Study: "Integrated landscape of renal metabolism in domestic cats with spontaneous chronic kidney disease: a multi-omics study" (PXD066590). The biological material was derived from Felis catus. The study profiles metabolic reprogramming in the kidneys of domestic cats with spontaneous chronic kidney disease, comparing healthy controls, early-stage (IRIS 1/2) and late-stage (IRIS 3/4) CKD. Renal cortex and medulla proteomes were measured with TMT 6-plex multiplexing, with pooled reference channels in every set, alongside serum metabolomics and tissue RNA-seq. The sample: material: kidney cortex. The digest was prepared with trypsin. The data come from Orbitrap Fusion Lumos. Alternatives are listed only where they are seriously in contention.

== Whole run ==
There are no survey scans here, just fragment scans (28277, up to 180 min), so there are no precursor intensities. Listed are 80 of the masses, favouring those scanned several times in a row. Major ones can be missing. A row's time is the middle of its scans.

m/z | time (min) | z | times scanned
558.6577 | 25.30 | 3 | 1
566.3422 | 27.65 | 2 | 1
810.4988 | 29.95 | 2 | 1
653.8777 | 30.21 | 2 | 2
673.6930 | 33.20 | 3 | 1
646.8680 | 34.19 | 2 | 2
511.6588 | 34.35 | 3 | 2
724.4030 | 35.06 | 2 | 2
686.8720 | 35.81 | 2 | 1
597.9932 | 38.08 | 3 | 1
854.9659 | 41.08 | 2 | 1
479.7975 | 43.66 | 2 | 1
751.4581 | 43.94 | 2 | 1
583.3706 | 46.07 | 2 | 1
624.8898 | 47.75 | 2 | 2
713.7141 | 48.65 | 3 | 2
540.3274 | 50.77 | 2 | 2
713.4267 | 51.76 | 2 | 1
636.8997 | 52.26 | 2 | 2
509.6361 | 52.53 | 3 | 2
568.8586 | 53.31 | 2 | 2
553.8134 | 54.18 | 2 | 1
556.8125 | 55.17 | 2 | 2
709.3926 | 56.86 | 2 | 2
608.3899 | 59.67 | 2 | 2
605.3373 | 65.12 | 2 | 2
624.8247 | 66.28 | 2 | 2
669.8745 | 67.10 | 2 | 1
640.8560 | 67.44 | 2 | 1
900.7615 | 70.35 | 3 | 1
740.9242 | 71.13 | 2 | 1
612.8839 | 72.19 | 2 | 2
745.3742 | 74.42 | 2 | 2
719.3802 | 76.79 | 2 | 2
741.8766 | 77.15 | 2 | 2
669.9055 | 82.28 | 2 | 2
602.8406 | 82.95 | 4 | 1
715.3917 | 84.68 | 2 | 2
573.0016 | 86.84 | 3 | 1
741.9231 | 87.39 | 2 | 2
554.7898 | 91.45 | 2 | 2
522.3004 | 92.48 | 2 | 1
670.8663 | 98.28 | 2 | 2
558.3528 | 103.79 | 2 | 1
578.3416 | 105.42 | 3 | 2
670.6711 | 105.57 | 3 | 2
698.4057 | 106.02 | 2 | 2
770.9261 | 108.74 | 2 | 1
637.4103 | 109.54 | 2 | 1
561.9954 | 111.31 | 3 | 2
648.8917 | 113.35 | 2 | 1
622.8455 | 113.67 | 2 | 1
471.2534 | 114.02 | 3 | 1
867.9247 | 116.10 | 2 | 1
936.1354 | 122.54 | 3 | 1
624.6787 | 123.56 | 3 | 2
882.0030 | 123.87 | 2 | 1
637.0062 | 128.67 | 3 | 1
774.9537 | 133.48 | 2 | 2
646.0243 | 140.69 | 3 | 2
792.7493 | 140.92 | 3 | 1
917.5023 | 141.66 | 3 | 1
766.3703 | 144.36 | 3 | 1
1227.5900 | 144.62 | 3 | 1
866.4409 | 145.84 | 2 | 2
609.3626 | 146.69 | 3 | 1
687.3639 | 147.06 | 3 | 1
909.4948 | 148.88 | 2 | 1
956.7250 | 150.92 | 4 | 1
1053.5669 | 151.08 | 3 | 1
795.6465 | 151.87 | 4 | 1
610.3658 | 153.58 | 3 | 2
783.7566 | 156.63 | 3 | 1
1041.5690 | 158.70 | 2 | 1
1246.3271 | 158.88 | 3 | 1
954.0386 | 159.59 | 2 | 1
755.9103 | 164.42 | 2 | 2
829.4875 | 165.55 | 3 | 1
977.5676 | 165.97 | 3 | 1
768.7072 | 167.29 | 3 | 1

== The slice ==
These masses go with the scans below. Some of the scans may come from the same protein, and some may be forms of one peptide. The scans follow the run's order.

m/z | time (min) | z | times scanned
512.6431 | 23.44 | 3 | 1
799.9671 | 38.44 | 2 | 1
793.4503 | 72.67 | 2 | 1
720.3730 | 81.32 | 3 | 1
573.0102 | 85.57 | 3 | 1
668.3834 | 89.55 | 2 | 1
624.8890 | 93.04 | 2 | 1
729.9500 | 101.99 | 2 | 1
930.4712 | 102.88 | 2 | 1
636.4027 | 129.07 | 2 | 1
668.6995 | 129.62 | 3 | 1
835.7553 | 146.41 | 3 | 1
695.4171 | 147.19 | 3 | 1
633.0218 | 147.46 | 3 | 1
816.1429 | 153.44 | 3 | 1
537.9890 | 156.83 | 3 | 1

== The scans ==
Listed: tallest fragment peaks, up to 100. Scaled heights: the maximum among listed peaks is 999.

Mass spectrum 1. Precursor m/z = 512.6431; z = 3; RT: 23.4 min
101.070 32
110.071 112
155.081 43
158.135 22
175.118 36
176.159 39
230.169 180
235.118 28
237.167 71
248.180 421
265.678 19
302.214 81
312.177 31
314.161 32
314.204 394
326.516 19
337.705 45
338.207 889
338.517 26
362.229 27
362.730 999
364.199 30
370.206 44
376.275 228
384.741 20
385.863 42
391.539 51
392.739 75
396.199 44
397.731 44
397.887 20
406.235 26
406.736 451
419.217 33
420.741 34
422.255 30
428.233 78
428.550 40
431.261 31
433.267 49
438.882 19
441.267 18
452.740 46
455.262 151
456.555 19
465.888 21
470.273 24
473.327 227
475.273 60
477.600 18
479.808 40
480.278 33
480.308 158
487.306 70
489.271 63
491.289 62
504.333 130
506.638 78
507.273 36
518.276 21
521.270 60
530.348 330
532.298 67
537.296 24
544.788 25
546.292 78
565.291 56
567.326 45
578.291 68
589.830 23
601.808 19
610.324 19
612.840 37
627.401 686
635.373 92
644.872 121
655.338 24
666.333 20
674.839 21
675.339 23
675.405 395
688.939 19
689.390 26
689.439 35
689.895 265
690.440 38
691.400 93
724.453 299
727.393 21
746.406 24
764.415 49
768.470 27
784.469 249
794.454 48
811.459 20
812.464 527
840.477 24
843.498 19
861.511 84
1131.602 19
Peaks accounted for:
- 376.28: y1 +K(tmt)
- 473.33: y2 +P
- 237.17: y2++
- 530.35: y3 +G
- 265.68: y3++
- 627.40: y4 +P
- 314.20: y4++
- 455.26: b5++
- 532.30: b7++ +PG
- 506.64: parent-H2O+++
- 230.17: whole tag
Suggested sequence: MYK(tmt)TRPGPK(tmt) (probable)

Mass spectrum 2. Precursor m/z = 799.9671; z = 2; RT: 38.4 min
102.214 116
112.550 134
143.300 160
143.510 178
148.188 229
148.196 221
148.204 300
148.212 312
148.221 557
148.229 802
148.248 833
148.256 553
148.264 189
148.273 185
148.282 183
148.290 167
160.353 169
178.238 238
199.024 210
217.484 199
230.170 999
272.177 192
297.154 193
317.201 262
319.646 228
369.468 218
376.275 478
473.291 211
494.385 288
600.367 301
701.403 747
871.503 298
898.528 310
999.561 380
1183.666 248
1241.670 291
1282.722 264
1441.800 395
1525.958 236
Peaks accounted for:
- 376.28: y1 +K(tmt)
- 600.37: y3 +SH
- 898.53: y6 +VAQ
- 1183.67: y9 +GID
- 1282.72: y10 +V
- 317.20: b1 +(tmt)-S
- 473.29: b3 +VG
- 701.40: b5 +ID
- 871.50: b7 +VA
- 999.56: b8 +Q
- 230.17: whole tag
Suggested sequence: (tmt)-SVGIDVAQSHK(tmt) (confident)

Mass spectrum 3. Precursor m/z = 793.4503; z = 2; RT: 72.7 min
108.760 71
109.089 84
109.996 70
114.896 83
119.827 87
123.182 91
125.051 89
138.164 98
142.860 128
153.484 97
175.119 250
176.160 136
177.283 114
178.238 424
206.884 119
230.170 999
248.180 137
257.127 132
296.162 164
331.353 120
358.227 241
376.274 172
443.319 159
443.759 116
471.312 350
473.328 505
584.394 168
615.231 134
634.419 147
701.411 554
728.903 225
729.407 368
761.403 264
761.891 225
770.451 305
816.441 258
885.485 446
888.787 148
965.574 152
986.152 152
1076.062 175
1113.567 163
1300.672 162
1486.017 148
Peaks accounted for:
- 376.27: y1 +K(tmt)
- 473.33: y2 +P
- 701.41: y5 +GGN
- 816.44: y6 +D
- 358.23: b2 +(tmt)-AG
- 471.31: b3 +L
- 584.39: b4 +L
- 770.45: b6 +AD
- 885.49: b7 +D
- 1113.57: b10 +GGN
- 443.32: a3
- 230.17: whole tag
Suggested sequence: (tmt)-AGLLADDGGNPK(tmt) (confident)

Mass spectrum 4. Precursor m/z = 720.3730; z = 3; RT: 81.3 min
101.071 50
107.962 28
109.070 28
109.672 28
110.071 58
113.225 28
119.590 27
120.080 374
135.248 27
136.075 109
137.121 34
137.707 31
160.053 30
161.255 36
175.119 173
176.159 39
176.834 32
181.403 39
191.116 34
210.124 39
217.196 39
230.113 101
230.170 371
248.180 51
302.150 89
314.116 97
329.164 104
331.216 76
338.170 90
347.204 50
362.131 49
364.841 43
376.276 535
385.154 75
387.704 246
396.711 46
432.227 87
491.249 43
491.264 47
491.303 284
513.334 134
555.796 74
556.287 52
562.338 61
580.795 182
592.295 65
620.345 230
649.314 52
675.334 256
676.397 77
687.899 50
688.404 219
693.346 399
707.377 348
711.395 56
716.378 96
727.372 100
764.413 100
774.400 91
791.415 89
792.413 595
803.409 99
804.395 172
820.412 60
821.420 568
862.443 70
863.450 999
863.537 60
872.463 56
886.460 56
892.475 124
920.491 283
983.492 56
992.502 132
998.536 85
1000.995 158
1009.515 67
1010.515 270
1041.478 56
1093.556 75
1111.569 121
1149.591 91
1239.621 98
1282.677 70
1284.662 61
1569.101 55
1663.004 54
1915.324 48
Peaks accounted for:
- 376.28: y1 +K(tmt)
- 491.30: y2 +D
- 620.35: y3 +E
- 707.38: y4 +S
- 821.42: y5 +N
- 920.49: y6 +V
- 1149.59: y8 +TQ
- 331.22: b1 +(tmt)-T
- 491.25: b2 +C(cam)
- 592.30: b3 +T
- 693.35: b4 +T
- 792.41: b5 +V
- 863.45: b6 +A
- 1010.52: b7 +F
- 1111.57: b8 +T
- 1239.62: b9 +Q
- 803.41: y5-H2O
- 804.40: y5-NH3
- 675.33: b4-H2O
- 774.40: b5-H2O
- 992.50: b7-H2O
- 1093.56: b8-H2O
- 764.41: a5
- 230.11: TQ internal
- 101.07: Imm-Q
- 120.08: Imm-F
- 230.17: whole tag
Suggested sequence: (tmt)-TC(cam)TTVAFTQVNSEDK(tmt) (confident)

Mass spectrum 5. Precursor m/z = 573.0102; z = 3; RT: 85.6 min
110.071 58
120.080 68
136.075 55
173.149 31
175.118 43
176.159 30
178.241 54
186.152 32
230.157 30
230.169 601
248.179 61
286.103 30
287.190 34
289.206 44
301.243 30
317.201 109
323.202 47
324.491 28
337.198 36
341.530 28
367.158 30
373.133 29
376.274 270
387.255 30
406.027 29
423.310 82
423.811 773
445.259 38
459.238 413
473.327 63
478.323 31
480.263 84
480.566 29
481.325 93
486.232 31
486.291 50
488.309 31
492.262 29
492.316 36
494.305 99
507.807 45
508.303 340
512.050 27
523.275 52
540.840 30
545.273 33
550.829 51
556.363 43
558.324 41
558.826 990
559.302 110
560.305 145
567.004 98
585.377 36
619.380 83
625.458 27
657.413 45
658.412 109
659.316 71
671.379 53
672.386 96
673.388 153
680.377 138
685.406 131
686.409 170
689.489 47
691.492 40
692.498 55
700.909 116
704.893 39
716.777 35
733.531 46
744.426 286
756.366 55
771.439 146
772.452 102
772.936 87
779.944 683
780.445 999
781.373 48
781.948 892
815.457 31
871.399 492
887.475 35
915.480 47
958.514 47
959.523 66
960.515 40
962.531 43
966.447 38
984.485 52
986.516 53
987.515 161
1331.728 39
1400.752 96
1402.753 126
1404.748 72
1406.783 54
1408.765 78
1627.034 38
Peaks accounted for:
- 376.27: y1 +K(tmt)
- 733.53: y2 +K(tmt)
- 423.81: y3++ +L
- 481.33: y4++ +D
- 619.38: y6++ +FE
- 700.91: y7++ +Y
- 317.20: b1 +(tmt)-S
- 480.26: b2 +Y
- 871.40: b5 +FED
- 984.49: b6 +L
- 671.38: b7++ +K(tmt)
- 289.21: a1
- 567.00: parent-H2O+++
- 120.08: Imm-F
- 136.08: Imm-Y
- 230.17: whole tag
Suggested sequence: (tmt)-SYFEDLK(tmt)K(tmt) (confident)

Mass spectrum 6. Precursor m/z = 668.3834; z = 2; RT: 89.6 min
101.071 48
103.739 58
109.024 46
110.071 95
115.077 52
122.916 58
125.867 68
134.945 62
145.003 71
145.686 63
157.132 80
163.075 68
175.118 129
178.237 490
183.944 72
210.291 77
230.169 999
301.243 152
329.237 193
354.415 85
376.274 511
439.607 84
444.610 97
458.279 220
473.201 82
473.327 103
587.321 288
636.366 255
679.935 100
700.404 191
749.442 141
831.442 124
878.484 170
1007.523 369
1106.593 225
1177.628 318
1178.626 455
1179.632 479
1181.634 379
Peaks accounted for:
- 376.27: y1 +K(tmt)
- 749.44: y4 +IME
- 878.48: y5 +E
- 1007.52: y6 +E
- 329.24: b1 +(tmt)-V
- 458.28: b2 +E
- 587.32: b3 +E
- 700.40: b4 +I
- 831.44: b5 +M
- 301.24: a1
- 230.17: whole tag
Suggested sequence: (tmt)-VEEIMEK(tmt) (confident)

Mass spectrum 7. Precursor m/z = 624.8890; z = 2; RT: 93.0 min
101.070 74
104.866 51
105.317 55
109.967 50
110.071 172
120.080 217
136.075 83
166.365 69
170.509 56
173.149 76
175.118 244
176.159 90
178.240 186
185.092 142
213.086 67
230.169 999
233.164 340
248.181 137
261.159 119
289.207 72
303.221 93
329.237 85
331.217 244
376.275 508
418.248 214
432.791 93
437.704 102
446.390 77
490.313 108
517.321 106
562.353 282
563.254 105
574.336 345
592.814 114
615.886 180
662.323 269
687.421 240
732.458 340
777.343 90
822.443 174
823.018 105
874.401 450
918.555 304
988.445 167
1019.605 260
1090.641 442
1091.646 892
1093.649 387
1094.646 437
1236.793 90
Peaks accounted for:
- 376.28: y1 +K(tmt)
- 562.35: y2 +W
- 732.46: y4 +GL
- 918.56: y6 +SV
- 331.22: b1 +(tmt)-T
- 418.25: b2 +S
- 517.32: b3 +V
- 574.34: b4 +G
- 687.42: b5 +L
- 303.22: a1
- 615.89: parent-H2O++
- 230.17: whole tag
Suggested sequence: (tmt)-TSVGLWK(tmt) (confident)

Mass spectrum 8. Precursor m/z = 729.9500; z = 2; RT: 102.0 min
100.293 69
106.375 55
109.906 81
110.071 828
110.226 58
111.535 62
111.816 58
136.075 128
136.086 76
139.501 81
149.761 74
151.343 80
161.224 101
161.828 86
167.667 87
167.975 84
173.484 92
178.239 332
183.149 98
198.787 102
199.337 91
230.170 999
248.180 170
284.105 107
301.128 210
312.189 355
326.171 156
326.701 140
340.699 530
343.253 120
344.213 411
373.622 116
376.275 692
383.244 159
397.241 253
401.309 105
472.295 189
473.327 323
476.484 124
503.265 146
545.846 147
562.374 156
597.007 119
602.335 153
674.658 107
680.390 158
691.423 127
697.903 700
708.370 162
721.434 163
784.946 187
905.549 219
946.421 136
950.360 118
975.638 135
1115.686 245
Peaks accounted for:
- 376.28: y1 +K(tmt)
- 562.37: y3 +SV
- 691.42: y4 +E
- 905.55: y6 +TL
- 1115.69: y8 +PL
- 344.21: b1 +(tmt)-N
- 721.43: parent-NH3++
- 230.17: whole tag
Suggested sequence: (tmt)-NPLTLESVK(tmt) (confident)

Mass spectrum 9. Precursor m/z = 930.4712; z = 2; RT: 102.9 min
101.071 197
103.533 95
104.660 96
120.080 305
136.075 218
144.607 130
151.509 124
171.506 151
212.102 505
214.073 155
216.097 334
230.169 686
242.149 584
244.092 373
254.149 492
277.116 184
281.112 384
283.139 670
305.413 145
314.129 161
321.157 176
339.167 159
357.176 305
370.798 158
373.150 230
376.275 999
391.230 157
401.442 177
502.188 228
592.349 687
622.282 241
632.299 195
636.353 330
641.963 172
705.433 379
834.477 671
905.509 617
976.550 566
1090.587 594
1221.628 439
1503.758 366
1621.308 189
Peaks accounted for: nothing assigned
Suggested sequence: no reliable match

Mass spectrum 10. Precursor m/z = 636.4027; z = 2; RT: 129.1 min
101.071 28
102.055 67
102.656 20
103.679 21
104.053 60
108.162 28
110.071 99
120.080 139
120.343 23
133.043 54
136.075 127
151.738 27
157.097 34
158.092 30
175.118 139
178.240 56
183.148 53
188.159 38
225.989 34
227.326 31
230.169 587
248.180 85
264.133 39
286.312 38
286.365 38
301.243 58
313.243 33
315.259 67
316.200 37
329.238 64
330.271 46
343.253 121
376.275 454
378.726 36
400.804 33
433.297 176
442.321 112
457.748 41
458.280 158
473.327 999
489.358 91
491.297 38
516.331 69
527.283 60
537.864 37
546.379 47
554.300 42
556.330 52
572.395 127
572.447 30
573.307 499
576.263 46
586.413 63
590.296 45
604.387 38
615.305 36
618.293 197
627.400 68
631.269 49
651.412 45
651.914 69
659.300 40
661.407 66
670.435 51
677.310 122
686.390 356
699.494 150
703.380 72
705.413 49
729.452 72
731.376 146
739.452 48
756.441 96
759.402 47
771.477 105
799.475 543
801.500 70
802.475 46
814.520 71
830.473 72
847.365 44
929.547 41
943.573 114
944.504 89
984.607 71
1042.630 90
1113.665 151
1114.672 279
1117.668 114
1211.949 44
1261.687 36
Peaks accounted for:
- 376.28: y1 +K(tmt)
- 473.33: y2 +P
- 586.41: y3 +I
- 699.49: y4 +L
- 814.52: y5 +D
- 929.55: y6 +D
- 343.25: b1 +(tmt)-L
- 458.28: b2 +D
- 573.31: b3 +D
- 686.39: b4 +L
- 799.48: b5 +I
- 315.26: a1
- 771.48: a5
- 627.40: parent-H2O++
- 230.17: whole tag
Suggested sequence: (tmt)-LDDLIPK(tmt) (likely); (tmt)-LDDLLPK(tmt) (unlikely)
Leucine and isoleucine cannot be told apart here.

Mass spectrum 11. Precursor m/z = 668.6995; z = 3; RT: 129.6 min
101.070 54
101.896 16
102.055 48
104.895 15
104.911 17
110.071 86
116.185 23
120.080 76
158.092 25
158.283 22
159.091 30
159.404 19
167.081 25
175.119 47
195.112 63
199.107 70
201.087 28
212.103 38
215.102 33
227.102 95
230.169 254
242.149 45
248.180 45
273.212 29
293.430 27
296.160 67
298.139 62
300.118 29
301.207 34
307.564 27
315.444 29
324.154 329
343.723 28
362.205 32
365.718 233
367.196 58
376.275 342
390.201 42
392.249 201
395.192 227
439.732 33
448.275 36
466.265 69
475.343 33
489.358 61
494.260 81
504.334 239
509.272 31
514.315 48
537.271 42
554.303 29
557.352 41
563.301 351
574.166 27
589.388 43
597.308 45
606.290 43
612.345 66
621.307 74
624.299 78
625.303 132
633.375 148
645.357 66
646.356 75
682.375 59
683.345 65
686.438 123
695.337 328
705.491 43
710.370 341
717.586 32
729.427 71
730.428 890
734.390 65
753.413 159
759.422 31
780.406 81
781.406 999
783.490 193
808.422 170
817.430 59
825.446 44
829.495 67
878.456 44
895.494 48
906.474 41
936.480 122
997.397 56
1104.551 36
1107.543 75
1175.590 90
Peaks accounted for:
- 376.28: y1 +K(tmt)
- 504.33: y2 +Q
- 633.38: y3 +E
- 730.43: y4 +P
- 365.72: y4++
- 829.50: y5 +V
- 612.35: y9++
- 301.21: b1 +(tmt)-A
- 448.28: b2 +F
- 563.30: b3 +D
- 710.37: b4 +F
- 781.41: b5 +A
- 878.46: b6 +P
- 1104.55: b8 +PE
- 1175.59: b9 +A
- 273.21: a1
- 682.38: a4
- 753.41: a5
- 195.11: PP internal
- 199.11: PE-CO internal
- 201.09: EA internal
- 227.10: PE internal
- 298.14: PEA internal
- 324.15: PPE internal
- 395.19: APPE internal
- 494.26: PPEAV internal
- 101.07: Imm-Q
- 102.06: Imm-E
- 120.08: Imm-F
- 230.17: whole tag
Suggested sequence: (tmt)-AFDFAPPEAVPEQK(tmt) (confident)

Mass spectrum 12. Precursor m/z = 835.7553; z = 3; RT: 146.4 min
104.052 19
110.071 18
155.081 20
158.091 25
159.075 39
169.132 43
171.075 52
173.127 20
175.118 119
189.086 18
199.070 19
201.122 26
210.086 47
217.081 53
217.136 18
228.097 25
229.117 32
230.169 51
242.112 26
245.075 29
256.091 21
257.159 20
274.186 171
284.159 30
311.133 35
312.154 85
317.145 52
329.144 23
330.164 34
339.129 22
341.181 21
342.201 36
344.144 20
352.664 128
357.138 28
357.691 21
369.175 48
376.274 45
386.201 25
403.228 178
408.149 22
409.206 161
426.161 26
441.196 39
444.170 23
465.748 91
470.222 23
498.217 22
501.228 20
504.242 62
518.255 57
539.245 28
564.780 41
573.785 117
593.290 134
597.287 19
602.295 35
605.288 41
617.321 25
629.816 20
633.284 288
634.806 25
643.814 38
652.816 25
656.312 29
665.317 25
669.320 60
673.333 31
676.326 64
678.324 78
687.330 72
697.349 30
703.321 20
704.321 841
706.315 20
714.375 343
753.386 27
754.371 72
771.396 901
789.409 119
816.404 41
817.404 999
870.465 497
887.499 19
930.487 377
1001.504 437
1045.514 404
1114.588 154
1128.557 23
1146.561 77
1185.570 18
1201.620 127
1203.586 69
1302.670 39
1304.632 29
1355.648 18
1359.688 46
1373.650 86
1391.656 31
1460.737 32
Peaks accounted for:
- 175.12: y1 +R
- 274.19: y2 +V
- 403.23: y3 +E
- 518.26: y4 +D
- 617.32: y5 +V
- 714.38: y6 +P
- 357.69: y6++
- 771.40: y7 +G
- 386.20: y7++
- 870.47: y8 +V
- 1001.50: y9 +M
- 1114.59: y10 +L
- 1201.62: y11 +S
- 1302.67: y12 +T
- 1359.69: y13 +G
- 1460.74: y14 +T
- 504.24: b3 +(tmt)-GGC(cam)
- 633.28: b4 +E
- 704.32: b5 +A
- 817.40: b6 +I
- 930.49: b7 +L
- 1045.51: b8 +D
- 1146.56: b9 +T
- 1203.59: b10 +G
- 1304.63: b11 +T
- 1391.66: b12 +S
- 158.09: y1-NH3
- 257.16: y2-NH3
- 501.23: y4-NH3
- 697.35: y6-NH3
- 753.39: y7-H2O
- 754.37: y7-NH3
- 1128.56: b9-H2O
- 1185.57: b10-H2O
- 1373.65: b12-H2O
- 605.29: a4
- 676.33: a5
- 789.41: a6
- 155.08: GP internal
- 159.08: TG internal
- 171.08: TS-H2O internal
- 173.13: SL-CO internal
- 189.09: TS internal
- 199.07: DT-H2O internal
- 201.12: SL internal
- 217.08: DT internal
- 229.12: LD internal
- 245.08: DE internal
- 312.15: PVD internal
- 330.16: LDT internal
- 342.20: ILD internal
- 344.14: VDE internal
- 369.18: GPVD internal
- 441.20: PVDE internal
- 104.05: Imm-M
- 230.17: whole tag
Suggested sequence: (tmt)-GGC(cam)EAILDTGTSLMVGPVDEVR (confident)

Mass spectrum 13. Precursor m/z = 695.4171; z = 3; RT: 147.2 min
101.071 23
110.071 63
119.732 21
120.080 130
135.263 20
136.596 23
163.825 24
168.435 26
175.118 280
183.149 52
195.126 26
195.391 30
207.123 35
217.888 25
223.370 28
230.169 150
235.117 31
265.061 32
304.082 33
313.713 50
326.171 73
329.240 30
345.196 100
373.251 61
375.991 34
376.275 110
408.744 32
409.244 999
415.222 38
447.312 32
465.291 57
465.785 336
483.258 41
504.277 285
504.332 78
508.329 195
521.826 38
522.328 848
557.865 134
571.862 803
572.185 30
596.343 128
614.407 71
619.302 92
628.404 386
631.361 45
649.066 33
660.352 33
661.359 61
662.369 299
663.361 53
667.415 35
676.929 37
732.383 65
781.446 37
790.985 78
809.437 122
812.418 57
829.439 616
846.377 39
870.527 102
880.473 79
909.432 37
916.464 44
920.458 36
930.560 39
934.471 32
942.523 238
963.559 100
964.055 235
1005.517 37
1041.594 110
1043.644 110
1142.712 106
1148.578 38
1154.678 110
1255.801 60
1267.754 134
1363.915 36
Peaks accounted for:
- 175.12: y1 +R
- 504.28: y4 +LTD
- 619.30: y5 +D
- 732.38: y6 +L
- 829.44: y7 +P
- 415.22: y7++
- 942.52: y8 +L
- 1041.59: y9 +V
- 1154.68: y10 +L
- 1267.75: y11 +I
- 870.53: y13++ +K(tmt)D
- 345.20: b1 +(tmt)-D
- 409.24: b3++ +K(tmt)D
- 930.56: b4 +I
- 465.79: b4++
- 1043.64: b5 +L
- 522.33: b5++
- 1142.71: b6 +V
- 571.86: b6++
- 1255.80: b7 +L
- 628.40: b7++
- 676.93: b8++ +P
- 790.99: b10++ +LD
- 812.42: y7-NH3
- 326.17: PLD internal
- 230.17: whole tag
Suggested sequence: (tmt)-DK(tmt)DILVLPLDLTDR (confident)

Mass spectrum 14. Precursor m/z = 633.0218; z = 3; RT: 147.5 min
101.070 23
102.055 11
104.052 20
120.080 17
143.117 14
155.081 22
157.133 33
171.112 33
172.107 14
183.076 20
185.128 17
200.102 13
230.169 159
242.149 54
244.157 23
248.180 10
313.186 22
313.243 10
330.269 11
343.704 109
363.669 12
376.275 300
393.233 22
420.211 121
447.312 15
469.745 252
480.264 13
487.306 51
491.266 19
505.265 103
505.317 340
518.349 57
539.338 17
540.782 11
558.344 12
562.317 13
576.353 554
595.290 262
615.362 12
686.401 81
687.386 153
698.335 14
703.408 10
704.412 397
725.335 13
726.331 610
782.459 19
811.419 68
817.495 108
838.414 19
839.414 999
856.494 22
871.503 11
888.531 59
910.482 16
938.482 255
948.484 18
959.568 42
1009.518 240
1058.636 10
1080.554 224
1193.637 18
Peaks accounted for:
- 376.28: y1 +K(tmt)
- 505.32: y2 +E
- 576.35: y3 +A
- 704.41: y4 +Q
- 817.50: y5 +I
- 888.53: y6 +A
- 959.57: y7 +A
- 1058.64: y8 +V
- 393.23: b1 +(tmt)-Y
- 480.26: b2 +S
- 595.29: b3 +D
- 726.33: b4 +M
- 839.41: b5 +I
- 938.48: b6 +V
- 1009.52: b7 +A
- 1080.55: b8 +A
- 1193.64: b9 +I
- 487.31: y2-H2O
- 244.16: y2-H2O++
- 558.34: y3-H2O
- 686.40: y4-H2O
- 687.39: y4-NH3
- 343.70: y4-H2O++
- 871.50: y6-NH3
- 698.34: a4
- 811.42: a5
- 910.48: a6
- 143.12: VA-CO internal
- 157.13: AI-CO internal
- 171.11: VA internal
- 172.11: QA-CO internal
- 185.13: AI internal
- 200.10: QA internal
- 242.15: IQ internal
- 313.19: AIQ internal
- 101.07: Imm-Q
- 102.06: Imm-E
- 104.05: Imm-M
- 230.17: whole tag
Suggested sequence: (tmt)-YSDMIVAAIQAEK(tmt) (confident)

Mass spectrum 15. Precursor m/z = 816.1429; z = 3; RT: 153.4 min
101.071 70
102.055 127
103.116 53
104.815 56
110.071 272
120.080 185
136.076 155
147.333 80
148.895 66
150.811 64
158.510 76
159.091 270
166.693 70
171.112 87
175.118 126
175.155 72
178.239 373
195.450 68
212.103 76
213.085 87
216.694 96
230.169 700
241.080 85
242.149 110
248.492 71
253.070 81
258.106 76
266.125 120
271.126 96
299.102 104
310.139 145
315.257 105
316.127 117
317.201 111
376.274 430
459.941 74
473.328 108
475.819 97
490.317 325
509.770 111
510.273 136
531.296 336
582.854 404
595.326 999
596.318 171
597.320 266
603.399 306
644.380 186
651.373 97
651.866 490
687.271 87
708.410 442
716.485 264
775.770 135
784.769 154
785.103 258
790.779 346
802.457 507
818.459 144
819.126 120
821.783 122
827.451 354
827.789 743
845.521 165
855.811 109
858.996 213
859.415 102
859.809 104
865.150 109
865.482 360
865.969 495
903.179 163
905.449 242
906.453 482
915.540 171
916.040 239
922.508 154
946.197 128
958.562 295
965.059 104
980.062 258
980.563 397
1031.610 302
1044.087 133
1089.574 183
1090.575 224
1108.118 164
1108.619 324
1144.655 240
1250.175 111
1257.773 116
Peaks accounted for:
- 376.27: y1 +K(tmt)
- 490.32: y2 +N
- 603.40: y3 +L
- 716.49: y4 +L
- 845.52: y5 +E
- 1031.61: y6 +W
- 1257.77: y8 +LI
- 958.56: y12++
- 317.20: b1 +(tmt)-S
- 531.30: b3 +VD
- 595.33: b7++
- 651.87: b8++ +L
- 708.41: b9++ +I
- 865.97: b11++ +WE
- 922.51: b12++ +L
- 102.06: Imm-E
- 159.09: Imm-W
- 230.17: whole tag
Suggested sequence: (tmt)-SVDGK(tmt)EDLIWELLNK(tmt) (confident)

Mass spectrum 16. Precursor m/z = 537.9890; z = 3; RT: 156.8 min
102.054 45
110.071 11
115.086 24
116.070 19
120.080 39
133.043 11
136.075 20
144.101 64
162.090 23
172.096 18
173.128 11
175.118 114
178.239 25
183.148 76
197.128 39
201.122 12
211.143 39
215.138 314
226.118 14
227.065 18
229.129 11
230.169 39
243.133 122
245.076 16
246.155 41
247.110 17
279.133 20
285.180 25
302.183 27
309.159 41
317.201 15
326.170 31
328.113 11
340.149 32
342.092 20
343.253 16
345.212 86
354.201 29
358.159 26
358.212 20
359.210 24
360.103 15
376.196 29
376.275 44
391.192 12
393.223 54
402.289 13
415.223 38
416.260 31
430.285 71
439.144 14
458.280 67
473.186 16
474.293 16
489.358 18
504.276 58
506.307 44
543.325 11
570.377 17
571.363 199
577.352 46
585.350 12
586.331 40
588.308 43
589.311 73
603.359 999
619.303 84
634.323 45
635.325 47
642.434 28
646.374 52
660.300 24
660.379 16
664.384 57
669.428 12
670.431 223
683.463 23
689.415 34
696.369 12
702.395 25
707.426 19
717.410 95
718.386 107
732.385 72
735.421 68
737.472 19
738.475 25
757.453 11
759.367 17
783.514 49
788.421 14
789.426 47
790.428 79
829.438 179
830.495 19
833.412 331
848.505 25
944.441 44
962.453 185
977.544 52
Relative to scan 13, the neutral mass is about 472.28 Da lighter. Shared peaks include scan 13's y1, y4, y5, y6, y7 and y7++. Shifted by that mass: that scan's b4 to 458.28 (b2 here), b5 to 571.36 (b3 here), b6 to 670.43 (b4 here), b7 to 783.51 (b5 here).
Peaks accounted for:
- 175.12: y1 +R
- 391.19: y3 +TD
- 504.28: y4 +L
- 619.30: y5 +D
- 732.39: y6 +L
- 829.44: y7 +P
- 415.22: y7++
- 458.28: b2 +(tmt)-DI
- 571.36: b3 +L
- 670.43: b4 +V
- 783.51: b5 +L
- 317.20: a1
- 430.29: a2
- 642.43: a4
- 326.17: PLD internal
- 230.17: whole tag
Suggested sequence: (tmt)-DILVLPLDLTDR (confident)

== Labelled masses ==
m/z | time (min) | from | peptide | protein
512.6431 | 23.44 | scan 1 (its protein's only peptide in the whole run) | MYK(tmt)TRPGPK(tmt) | SPEF2 (rests on one peptide)
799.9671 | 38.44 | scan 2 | (tmt)-SVGIDVAQSHK(tmt) | DHRS7
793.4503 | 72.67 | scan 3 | (tmt)-AGLLADDGGNPK(tmt) | FXYD domain-containing ion transport regulator (A0ABI8A4A6)
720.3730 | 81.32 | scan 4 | (tmt)-TC(cam)TTVAFTQVNSEDK(tmt) | RPL7A
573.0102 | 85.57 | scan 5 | (tmt)-SYFEDLK(tmt)K(tmt) | PGM2
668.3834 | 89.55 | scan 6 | (tmt)-VEEIMEK(tmt) | PPM1B
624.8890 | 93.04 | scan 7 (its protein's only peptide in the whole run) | (tmt)-TSVGLWK(tmt) | EMP1 (rests on one peptide)
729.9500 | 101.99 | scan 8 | (tmt)-NPLTLESVK(tmt) | PGM2
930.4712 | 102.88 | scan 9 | unknown | -
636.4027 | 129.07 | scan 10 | (tmt)-LDDLIPK(tmt) (I or L uncertain) | ALG2
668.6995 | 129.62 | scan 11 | (tmt)-AFDFAPPEAVPEQK(tmt) | PGM2
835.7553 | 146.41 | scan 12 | (tmt)-GGC(cam)EAILDTGTSLMVGPVDEVR | Cathepsin D (A0ABI7W5T3)
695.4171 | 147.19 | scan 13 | (tmt)-DK(tmt)DILVLPLDLTDR | DHRS7
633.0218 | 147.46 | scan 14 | (tmt)-YSDMIVAAIQAEK(tmt) | H1-0
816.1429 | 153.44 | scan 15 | (tmt)-SVDGK(tmt)EDLIWELLNK(tmt) | LTF
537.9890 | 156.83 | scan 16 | (tmt)-DILVLPLDLTDR | DHRS7

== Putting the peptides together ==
- Scans 2, 13 and 16: 3 peptides of Dehydrogenase/reductase 7 (DHRS7, A0ABI7ZD10). These scans cover residues 102-115 and 253-263 of its 339 residues.
- Scans 5, 8 and 11: 3 peptides of Phosphoglucomutase 2 (PGM2, A0ABI7YVM4). These scans cover residues 28-36, 228-235 and 269-282 of its 612 residues.